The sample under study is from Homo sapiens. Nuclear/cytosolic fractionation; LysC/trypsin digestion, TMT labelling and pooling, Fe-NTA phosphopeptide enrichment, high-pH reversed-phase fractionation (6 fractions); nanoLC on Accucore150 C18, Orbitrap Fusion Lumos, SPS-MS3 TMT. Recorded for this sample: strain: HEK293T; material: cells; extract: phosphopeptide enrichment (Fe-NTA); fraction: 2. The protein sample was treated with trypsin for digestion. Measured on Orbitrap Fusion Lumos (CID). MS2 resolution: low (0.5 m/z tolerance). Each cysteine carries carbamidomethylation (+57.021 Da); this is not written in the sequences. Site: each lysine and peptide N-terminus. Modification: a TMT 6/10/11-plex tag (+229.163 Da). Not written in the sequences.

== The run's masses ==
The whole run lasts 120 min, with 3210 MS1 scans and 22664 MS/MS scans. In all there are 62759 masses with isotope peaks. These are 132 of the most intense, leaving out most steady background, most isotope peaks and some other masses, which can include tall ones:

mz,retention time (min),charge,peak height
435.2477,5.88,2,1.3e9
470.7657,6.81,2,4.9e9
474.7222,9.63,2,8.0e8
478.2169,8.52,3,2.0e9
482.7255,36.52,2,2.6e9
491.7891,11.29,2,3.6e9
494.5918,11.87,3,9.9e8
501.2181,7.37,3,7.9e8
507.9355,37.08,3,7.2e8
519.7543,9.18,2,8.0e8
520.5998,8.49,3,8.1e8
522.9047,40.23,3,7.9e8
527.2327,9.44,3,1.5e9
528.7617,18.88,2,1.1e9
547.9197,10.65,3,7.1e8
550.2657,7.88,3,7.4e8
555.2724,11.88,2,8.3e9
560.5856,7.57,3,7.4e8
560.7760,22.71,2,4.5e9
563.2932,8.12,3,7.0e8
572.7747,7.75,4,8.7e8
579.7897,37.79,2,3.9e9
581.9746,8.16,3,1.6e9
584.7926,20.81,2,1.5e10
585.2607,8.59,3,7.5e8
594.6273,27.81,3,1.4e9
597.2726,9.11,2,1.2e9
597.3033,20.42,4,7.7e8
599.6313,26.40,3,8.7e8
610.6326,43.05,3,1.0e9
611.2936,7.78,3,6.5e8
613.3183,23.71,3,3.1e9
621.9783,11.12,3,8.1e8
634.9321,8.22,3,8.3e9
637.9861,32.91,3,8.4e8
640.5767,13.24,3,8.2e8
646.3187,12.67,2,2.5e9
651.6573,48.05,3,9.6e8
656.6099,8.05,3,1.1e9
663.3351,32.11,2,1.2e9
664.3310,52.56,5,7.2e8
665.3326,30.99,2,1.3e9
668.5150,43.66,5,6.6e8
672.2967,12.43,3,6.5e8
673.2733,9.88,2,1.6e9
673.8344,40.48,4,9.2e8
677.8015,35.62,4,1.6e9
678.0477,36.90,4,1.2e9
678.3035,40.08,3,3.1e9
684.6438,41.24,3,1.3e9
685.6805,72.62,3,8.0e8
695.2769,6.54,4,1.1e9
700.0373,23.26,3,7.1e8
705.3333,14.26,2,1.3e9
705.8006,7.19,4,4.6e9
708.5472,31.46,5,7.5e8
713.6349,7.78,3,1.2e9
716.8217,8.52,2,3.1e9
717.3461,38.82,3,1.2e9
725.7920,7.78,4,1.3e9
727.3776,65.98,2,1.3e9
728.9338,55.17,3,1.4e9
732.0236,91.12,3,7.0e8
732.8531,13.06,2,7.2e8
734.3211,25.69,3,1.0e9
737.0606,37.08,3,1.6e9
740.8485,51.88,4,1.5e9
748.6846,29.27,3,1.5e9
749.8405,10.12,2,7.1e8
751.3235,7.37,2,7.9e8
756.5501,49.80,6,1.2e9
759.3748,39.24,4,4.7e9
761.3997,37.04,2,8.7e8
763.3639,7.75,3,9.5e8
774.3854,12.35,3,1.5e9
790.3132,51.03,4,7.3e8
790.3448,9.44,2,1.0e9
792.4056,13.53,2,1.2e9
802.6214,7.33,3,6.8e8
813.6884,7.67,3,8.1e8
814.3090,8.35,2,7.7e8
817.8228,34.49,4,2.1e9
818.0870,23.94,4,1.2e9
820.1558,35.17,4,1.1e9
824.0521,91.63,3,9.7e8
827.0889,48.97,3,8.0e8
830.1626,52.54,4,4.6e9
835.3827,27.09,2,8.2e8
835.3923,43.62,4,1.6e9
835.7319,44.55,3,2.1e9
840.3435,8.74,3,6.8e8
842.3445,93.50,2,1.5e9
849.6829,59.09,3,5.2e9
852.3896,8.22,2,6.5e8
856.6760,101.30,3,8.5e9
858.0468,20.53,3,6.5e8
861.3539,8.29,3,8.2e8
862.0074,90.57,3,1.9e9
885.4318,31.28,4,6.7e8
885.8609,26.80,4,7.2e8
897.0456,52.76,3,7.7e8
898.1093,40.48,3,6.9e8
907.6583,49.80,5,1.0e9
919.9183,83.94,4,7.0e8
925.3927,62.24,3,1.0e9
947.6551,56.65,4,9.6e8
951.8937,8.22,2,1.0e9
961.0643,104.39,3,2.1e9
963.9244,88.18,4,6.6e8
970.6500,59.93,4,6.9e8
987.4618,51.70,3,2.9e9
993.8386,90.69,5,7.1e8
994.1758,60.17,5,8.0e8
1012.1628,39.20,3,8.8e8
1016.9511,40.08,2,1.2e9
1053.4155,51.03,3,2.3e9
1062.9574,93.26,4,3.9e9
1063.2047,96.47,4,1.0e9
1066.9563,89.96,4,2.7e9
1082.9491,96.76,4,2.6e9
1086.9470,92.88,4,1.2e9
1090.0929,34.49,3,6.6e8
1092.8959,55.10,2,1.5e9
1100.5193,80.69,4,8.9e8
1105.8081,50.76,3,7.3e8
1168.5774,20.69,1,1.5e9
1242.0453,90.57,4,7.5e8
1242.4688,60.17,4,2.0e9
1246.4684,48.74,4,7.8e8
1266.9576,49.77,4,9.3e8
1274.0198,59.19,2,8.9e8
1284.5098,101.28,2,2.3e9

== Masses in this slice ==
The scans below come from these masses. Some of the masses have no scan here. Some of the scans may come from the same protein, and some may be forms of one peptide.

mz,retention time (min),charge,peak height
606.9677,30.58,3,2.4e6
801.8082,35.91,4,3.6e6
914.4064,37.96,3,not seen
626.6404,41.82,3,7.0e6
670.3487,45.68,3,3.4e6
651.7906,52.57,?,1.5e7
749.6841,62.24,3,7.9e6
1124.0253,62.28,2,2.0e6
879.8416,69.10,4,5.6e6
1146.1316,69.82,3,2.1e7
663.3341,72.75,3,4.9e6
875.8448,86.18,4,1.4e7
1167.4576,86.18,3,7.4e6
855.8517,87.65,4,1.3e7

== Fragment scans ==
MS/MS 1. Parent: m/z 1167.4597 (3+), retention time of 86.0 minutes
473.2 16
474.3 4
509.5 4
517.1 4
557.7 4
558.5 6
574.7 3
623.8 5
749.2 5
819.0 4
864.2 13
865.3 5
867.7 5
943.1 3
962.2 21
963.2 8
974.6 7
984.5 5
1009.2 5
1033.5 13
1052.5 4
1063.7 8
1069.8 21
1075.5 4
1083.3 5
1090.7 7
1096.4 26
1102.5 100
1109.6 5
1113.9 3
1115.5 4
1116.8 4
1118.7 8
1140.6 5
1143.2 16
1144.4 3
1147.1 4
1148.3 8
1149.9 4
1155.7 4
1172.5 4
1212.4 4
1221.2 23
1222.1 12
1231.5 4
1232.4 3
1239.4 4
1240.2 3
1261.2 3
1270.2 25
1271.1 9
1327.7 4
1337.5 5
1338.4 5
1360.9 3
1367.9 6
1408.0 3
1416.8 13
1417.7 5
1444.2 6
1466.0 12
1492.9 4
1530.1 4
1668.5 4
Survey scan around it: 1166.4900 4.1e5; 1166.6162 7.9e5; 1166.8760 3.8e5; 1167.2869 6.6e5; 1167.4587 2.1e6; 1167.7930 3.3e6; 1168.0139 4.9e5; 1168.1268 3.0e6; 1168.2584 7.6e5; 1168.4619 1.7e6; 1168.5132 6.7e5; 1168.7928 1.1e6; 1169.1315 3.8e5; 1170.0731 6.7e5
Proposed sequence: DGDS[Phospho]YDPYDFS[Phospho]DTEEEMPQVHT[Phospho]PK - 95%
Protein: DNA replication licensing factor MCM3 (MCM3, P25205)
Fragment ions:
1270.2	y18++
1221.2	y18-H3PO4++ or y17++
962.2	b6+
473.2	y2+
864.2	b6-H3PO4+
1033.5	y15-H3PO4++
1466.0	b22-H3PO4++
963.2	b6+ M+1
749.2	b5-H3PO4+
623.8	y8++
865.3	b6-H3PO4+ M+1
1337.5	b9+
1338.4	b9+ M+1
867.7	y12++
1239.4	b9-H3PO4+
1172.5	y17-H3PO4++
1668.5	b12-H3PO4+
1115.5	y7+
474.3	y2+ M+1
517.1	b3+
1327.7	y19++
1240.2	b9-H3PO4+ M+1
574.7	y8-H3PO4++

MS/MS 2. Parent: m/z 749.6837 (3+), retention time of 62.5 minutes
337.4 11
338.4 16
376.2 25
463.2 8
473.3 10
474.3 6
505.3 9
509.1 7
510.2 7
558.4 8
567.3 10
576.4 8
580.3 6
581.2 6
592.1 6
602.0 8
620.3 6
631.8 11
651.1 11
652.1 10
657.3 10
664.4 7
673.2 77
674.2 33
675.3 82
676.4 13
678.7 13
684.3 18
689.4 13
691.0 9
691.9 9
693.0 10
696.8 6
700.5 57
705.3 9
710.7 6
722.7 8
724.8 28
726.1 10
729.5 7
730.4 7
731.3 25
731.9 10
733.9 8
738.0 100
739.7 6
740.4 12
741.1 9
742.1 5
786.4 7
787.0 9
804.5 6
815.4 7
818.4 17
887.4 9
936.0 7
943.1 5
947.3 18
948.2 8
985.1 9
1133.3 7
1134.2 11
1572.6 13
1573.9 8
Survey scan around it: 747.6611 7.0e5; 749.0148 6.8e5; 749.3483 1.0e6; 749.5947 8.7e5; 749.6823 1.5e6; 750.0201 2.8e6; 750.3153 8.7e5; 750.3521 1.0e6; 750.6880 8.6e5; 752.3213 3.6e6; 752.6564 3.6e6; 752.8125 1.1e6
Proposed sequence: SDLEICADEFPGSSATYR - 99%
Protein: tRNA N(3)-cytidine methyltransferase METTL2B (METTL2B, Q6P1Q9) (or a close relative)
Fragment ions:
731.3	y13++
947.3	b6+
684.3	y6+
651.1	y12++
631.8	b9++
567.3	b8++
705.3	b10++
741.1	y7+
948.2	b6+ M+1
510.2	y4+
1133.3	b8+
580.3	y5-NH3+
742.1	y7+ M+1

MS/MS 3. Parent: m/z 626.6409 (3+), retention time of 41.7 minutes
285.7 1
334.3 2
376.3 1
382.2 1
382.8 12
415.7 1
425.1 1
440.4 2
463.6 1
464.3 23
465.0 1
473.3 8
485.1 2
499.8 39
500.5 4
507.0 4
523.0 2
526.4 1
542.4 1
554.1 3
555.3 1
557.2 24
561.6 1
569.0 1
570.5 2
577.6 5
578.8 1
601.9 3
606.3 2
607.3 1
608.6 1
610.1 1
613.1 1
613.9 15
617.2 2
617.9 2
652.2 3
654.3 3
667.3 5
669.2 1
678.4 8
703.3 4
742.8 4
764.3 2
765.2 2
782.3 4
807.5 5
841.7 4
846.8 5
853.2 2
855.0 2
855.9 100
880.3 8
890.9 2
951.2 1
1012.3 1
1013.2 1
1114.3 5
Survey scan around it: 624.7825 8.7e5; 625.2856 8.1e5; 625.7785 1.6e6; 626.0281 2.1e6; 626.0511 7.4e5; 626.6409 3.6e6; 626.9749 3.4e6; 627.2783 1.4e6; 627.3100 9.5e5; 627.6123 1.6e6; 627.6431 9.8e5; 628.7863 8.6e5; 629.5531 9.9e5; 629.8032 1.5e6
Proposed sequence: SSS[Phospho]PEAMDPPPPK - 60%; or SS[Phospho]SPEAMDPPPPK - 20%; or S[Phospho]SSPEAMDPPPPK - 10%
The peaks do not settle the modification site.
Protein: Zinc finger protein 580 (ZNF580, Q9UK33)
Fragment ions, taking the likeliest candidate:
499.8	b7++
557.2	b9-H3PO4++
382.8	y5++
473.3	y2+
1114.3	b8+
667.3	y4+
742.8	b12-H2O++
334.3	y4++

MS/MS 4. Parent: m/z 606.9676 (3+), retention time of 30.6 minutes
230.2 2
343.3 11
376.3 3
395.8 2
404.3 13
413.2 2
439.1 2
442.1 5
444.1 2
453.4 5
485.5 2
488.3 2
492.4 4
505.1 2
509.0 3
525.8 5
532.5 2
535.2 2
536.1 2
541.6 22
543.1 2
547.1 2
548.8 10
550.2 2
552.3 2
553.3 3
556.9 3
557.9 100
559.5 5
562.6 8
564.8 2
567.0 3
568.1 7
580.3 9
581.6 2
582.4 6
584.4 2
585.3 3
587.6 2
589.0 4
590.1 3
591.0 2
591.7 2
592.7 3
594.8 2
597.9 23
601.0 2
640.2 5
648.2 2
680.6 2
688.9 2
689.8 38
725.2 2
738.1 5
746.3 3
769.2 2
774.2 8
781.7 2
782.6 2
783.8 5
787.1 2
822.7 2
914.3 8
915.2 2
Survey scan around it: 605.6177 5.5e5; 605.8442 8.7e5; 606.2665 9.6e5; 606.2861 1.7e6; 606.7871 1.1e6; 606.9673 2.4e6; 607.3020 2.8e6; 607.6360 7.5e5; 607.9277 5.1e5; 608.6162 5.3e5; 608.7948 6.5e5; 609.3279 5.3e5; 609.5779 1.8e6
Proposed sequence: PDELTEPGRAT[Phospho]PAR - 80%
Protein: Homeobox protein HMX1 (HMX1, Q9NP08), if the peptide is right
Fragment ions:
689.8	y12++ or b11-H3PO4++
404.3	y8-H3PO4++
343.3	y3+
774.2	b13-H3PO4++
914.3	b6+
568.1	y10++
442.1	b2+
453.4	y8++
553.3	b3-H2O+
915.2	b6+ M+1

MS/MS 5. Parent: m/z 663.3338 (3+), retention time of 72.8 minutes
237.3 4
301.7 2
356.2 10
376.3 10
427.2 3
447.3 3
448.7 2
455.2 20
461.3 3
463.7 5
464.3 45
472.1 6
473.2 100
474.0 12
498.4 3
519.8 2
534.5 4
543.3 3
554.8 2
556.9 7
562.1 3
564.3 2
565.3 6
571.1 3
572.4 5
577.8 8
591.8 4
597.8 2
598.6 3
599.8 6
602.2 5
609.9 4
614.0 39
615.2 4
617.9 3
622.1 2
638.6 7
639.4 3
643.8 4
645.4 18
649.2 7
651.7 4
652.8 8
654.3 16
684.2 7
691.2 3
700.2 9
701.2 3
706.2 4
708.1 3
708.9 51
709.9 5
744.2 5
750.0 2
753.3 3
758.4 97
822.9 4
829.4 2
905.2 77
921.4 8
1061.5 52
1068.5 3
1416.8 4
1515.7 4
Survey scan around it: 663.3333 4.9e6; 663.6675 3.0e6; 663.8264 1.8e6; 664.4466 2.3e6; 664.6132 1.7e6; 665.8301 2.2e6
Proposed sequence: Y[Phospho]VVPRT[Phospho]RLAS[Phospho]K - 65%
Protein: MKRN2 opposite strand protein (MKRN2OS, H3BPM6), if the peptide is right
Fragment ions:
473.2	b1+
758.4	y10++
708.9	y9++
614.0	y3+
654.3	b3-NH3+
376.3	y1+
700.2	y9-H2O++
572.4	b2+
615.2	y3+ M+1
1416.8	y9+
1515.7	y10+
562.1	y7-H3PO4++
543.3	y2+

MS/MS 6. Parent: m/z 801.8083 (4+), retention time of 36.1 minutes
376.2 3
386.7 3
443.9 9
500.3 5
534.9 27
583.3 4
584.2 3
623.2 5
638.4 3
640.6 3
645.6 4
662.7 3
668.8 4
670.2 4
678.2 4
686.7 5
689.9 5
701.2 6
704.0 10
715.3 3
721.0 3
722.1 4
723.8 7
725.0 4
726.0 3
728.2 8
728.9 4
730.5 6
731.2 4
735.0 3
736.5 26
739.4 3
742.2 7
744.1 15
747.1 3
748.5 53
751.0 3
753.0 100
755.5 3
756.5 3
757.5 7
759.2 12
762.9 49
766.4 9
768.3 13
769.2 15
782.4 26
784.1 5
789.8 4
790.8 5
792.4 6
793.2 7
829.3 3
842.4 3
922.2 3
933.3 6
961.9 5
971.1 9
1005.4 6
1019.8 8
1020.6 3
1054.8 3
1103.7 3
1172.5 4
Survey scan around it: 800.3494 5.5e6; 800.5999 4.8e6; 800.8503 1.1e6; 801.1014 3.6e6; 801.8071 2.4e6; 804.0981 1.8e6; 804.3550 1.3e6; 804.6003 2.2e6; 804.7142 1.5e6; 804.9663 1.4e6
Proposed sequence: AHGGYGGGLS[Phospho]PDTS[Phospho]DRDS[Phospho]PETGEEMGR - 45%; or AHGGYGGGLS[Phospho]PDT[Phospho]SDRDS[Phospho]PETGEEMGR - 35%; or AHGGYGGGLS[Phospho]PDTSDRDS[Phospho]PET[Phospho]GEEMGR - 15%
The peaks do not settle the modification site.
Protein: Homeobox protein HMX1 (HMX1, Q9NP08)
Fragment ions, taking the likeliest candidate:
534.9	b10-H3PO4++
971.1	y17-H3PO4++ or y16++
443.9	b8++
766.4	b19+++
1019.8	y17++
1005.4	y9+
1172.5	y10+
678.2	y6+
715.3	b5+
829.3	b7+

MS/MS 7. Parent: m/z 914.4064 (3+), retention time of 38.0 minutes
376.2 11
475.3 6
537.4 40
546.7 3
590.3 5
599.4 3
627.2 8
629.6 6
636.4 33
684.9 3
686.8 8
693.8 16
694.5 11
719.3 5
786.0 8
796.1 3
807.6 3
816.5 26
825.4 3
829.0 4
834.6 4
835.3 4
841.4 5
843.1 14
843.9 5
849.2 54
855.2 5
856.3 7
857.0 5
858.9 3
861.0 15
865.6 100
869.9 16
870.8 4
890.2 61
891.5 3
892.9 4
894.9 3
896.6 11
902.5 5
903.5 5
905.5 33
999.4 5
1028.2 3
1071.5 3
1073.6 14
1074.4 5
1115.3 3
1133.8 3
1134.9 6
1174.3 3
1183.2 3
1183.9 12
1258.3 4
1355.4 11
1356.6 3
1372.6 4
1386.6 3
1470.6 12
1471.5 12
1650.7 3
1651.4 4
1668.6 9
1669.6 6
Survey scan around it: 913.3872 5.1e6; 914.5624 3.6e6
Proposed sequence: QEEGADAS[Phospho]EEDPTPAGEEDVK - 99%
Protein: Glutamate-rich protein 1 (ERICH1, Q86X53)
Fragment ions:
537.4	y8++
636.4	y10++
905.5	y6+
693.8	y11++
869.9	b15-H3PO4++
1073.6	y8+
1471.5	b11+ M+1
1470.6	b11+
376.2	y1+
1355.4	b10+
1668.6	b13+
786.0	b13-H3PO4++
686.8	b11-H3PO4++
627.2	y10-H2O++
1669.6	b13+ M+1
629.6	b10-H3PO4++
475.3	y2+
841.4	b6-H2O+
1074.4	y8+ M+1
590.3	y3+
719.3	y4+
892.9	y15-H3PO4++
1372.6	b11-H3PO4+
1356.6	b10+ M+1
599.4	b3-NH3+
1386.6	y11+
1650.7	b13-H2O+
684.9	y11-H2O++

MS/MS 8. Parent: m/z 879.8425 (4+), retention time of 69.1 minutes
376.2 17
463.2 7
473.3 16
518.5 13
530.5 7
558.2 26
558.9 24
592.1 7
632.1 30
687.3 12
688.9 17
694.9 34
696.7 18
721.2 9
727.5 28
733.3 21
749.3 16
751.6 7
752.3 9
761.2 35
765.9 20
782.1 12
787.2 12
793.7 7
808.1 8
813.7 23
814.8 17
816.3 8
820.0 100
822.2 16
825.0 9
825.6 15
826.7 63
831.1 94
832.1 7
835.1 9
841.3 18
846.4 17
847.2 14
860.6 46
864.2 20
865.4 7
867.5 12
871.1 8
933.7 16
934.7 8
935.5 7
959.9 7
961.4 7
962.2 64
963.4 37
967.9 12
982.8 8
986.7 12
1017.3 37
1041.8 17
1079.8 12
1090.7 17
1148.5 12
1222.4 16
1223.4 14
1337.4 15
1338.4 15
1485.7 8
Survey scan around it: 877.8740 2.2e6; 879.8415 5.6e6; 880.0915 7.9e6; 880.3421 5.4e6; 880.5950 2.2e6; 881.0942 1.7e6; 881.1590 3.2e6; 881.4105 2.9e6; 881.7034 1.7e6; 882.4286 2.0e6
Compared with scan 1, the neutral mass is about 15.98 Da heavier. Shared peaks include scan 1's b6+, b9+ and y2+. Moved by the same mass, divided by the ion's charge: that scan's y8++ to 632.1.
Proposed sequence: DGDS[Phospho]YDPYDFS[Phospho]DTEEEM[Oxidation]PQVHT[Phospho]PK - 75%; or DGDS[Phospho]YDPYDFSDT[Phospho]EEEM[Oxidation]PQVHT[Phospho]PK - 15%
The peaks do not settle the modification site.
Protein: DNA replication licensing factor MCM3 (MCM3, P25205)
Fragment ions, taking the likeliest candidate:
820.0	y17+++ or y18-H3PO4+++
962.2	b6+
963.4	b6+ M+1
1017.3	y14++
761.2	y10++
694.9	y15-H3PO4+++
632.1	y8++
727.5	y15+++
864.2	b6-H3PO4+
765.9	y16+++
696.7	y9++
376.2	y1+
1090.7	y15++
1222.4	b8+
749.3	b5-H3PO4+
473.3	y2+
933.7	y13++
825.6	y11++
1337.4	b9+
1338.4	b9+ M+1
1223.4	b8+ M+1
967.9	y14-H3PO4++
835.1	b12-H3PO4++
865.4	b6-H3PO4+ M+1
961.4	b7-H3PO4+
530.5	b7++

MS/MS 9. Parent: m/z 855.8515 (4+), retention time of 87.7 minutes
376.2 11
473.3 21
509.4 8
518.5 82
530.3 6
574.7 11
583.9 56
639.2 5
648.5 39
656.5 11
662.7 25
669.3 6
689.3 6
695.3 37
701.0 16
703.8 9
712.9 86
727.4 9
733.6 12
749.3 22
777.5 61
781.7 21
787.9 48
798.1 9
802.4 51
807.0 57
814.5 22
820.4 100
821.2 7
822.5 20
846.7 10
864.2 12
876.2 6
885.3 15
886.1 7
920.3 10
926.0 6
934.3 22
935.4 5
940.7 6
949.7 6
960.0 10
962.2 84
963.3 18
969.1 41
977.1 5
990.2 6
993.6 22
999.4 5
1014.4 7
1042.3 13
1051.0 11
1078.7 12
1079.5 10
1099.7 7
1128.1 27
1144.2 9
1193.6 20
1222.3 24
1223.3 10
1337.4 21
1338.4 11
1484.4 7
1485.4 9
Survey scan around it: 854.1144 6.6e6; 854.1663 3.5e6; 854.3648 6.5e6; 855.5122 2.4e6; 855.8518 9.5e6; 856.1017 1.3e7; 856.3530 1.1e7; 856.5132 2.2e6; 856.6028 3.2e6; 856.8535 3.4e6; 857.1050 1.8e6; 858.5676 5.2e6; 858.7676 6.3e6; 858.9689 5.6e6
Against scan 1, this peptide measures about 79.98 Da lighter. Shared peaks include scan 1's b6+, b9+ and y2+. Shifted by that mass, divided by the ion's charge: scan 1's y8++ to 583.9.
Proposed sequence: DGDS[Phospho]YDPYDFS[Phospho]DTEEEMPQVHTPK - 70%; or DGDS[Phospho]YDPYDFSDT[Phospho]EEEMPQVHTPK - 20%
The peaks do not settle the modification site.
Protein: DNA replication licensing factor MCM3 (MCM3, P25205)
Fragment ions, taking the likeliest candidate:
820.4	y18+++
712.9	y10++
962.2	b6+
518.5	y7++
777.5	y11++
583.9	y8++
787.9	y17+++ or y18-H3PO4+++
969.1	y14++
648.5	y9++
695.3	y15+++
1128.1	b16++
1222.3	b8+
934.3	b13++ or a6+
993.6	y15-H3PO4++ or y23-H3PO4+++
749.3	b5-H3PO4+
473.3	y2+
1337.4	b9+
1193.6	b17++
963.3	b6+ M+1
885.3	y13++ or b13-H3PO4++
1042.3	y15++ or b7-NH3+
864.2	b6-H3PO4+
1078.7	b16-H3PO4++
1051.0	y16-H3PO4++
376.2	y1+
1338.4	b9+ M+1
960.0	y14-H2O++
1223.3	b8+ M+1
1144.2	b17-H3PO4++
1484.4	b10+
1099.7	y16++
1014.4	b15-H3PO4++
530.3	b7++
669.3	b9++
949.7	b14-H3PO4++

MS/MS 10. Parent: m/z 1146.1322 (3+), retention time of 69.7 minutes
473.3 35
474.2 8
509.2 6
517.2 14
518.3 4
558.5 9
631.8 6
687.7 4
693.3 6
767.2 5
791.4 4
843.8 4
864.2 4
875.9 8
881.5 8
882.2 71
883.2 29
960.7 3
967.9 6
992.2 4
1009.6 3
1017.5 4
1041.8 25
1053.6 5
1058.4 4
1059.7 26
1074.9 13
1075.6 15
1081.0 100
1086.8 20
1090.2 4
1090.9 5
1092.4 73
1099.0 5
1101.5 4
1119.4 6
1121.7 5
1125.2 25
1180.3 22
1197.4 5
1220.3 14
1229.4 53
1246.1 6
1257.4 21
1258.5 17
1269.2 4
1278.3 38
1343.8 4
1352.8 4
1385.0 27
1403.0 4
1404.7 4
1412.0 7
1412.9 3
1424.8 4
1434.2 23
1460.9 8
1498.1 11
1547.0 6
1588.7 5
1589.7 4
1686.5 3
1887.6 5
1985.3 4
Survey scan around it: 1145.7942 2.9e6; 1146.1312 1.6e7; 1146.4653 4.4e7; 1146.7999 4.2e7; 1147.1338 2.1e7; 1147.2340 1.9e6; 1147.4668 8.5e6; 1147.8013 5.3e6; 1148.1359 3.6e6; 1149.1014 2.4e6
Proposed sequence: DGDSYDPYDFS[Phospho]DTEEEM[Oxidation]PQVHT[Phospho]PK - 95%
Protein: DNA replication licensing factor MCM3 (MCM3, P25205)
Fragment ions:
882.2	b6+
1229.4	y17++
1278.3	y18++
473.3	y2+
883.2	b6+ M+1
1041.8	y15-H3PO4++
1180.3	y17-H3PO4++
1257.4	b9+
1258.5	b9+ M+1
1220.3	y17-H2O++
517.2	b3+
558.5	y7++
875.9	y12++
1460.9	y21++
474.2	y2+ M+1
693.3	y4-H3PO4+
631.8	y8++
967.9	y14-H3PO4++
509.2	y7-H3PO4++
767.2	b5+
1588.7	b12-H3PO4+
1099.0	y16-H3PO4++
1589.7	b12-H3PO4+ M+1
1017.5	y7-H3PO4+
1404.7	b10+
791.4	y4+
1090.2	y15++
518.3	b3+ M+1
843.8	b12++
1686.5	b12+

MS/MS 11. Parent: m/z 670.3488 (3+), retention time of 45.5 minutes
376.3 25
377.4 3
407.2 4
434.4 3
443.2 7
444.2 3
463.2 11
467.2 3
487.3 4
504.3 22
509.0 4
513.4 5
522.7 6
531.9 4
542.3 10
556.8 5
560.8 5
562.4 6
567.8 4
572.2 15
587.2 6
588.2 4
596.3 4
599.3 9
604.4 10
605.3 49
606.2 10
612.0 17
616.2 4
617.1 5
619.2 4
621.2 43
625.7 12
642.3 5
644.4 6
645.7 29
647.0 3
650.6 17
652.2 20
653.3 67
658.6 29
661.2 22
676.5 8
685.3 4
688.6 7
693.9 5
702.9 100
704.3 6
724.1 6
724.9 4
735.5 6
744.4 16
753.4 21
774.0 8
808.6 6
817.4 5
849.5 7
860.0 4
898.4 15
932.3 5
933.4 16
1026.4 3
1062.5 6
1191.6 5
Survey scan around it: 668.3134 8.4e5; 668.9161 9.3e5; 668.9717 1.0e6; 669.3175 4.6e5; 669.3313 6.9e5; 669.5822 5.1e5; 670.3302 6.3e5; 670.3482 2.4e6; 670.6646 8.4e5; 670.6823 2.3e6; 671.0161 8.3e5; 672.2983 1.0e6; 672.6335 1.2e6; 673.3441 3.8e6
Proposed sequence: TQT[Phospho]PPVEENVTQK - 90%; or T[Phospho]QTPPVEENVTQK - 10%
The peaks do not settle the modification site.
Protein: tRNA N(3)-cytidine methyltransferase METTL2B (METTL2B, Q6P1Q9)
Fragment ions, taking the likeliest candidate:
702.9	b10++
653.3	b9++
605.3	y3+
376.3	y1+
504.3	y2+
753.4	b11++
933.4	b6+
744.4	b11-H2O++
542.3	b3-H3PO4+
604.4	b9-H3PO4++
606.2	y3+ M+1
676.5	y10-H2O++
1062.5	b7+
1191.6	b8+
487.3	y2-NH3+
685.3	y10++
596.3	b8++
377.4	y1+ M+1
467.2	b6++

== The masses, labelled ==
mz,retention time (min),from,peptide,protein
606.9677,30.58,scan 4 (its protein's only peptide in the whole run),PDELTEPGRAT[Phospho]PAR (uncertain),"HMX1, if the peptide is right (rests on one peptide)"
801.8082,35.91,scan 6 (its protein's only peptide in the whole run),AHGGYGGGLS[Phospho]PDTS[Phospho]DRDS[Phospho]PETGEEMGR (site uncertain),HMX1 (rests on one peptide)
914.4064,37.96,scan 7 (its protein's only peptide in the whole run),QEEGADAS[Phospho]EEDPTPAGEEDVK,ERICH1 (rests on one peptide)
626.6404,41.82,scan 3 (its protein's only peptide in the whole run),SSS[Phospho]PEAMDPPPPK (site uncertain),ZNF580 (rests on one peptide)
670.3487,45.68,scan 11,TQT[Phospho]PPVEENVTQK (site uncertain),METTL2B
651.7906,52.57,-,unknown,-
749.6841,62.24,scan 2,SDLEICADEFPGSSATYR,METTL2B (or a close relative)
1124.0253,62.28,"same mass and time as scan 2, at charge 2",SDLEICADEFPGSSATYR,METTL2B (or a close relative)
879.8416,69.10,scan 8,DGDS[Phospho]YDPYDFS[Phospho]DTEEEM[Oxidation]PQVHT[Phospho]PK (site uncertain),MCM3
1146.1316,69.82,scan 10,DGDSYDPYDFS[Phospho]DTEEEM[Oxidation]PQVHT[Phospho]PK,MCM3
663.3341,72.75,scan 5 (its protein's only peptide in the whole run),Y[Phospho]VVPRT[Phospho]RLAS[Phospho]K (uncertain),"MKRN2OS, if the peptide is right (rests on one peptide)"
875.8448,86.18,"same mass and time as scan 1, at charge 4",DGDS[Phospho]YDPYDFS[Phospho]DTEEEMPQVHT[Phospho]PK,MCM3
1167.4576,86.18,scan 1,DGDS[Phospho]YDPYDFS[Phospho]DTEEEMPQVHT[Phospho]PK,MCM3
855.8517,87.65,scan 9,DGDS[Phospho]YDPYDFS[Phospho]DTEEEMPQVHTPK (site uncertain),MCM3

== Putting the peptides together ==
- Scans 2 and 11: 2 peptides of tRNA N(3)-cytidine methyltransferase METTL2B (METTL2B, Q6P1Q9). These scans cover residues 152-164 and 166-183 of its 378 residues. 1 of the peptides could also come from a close relative.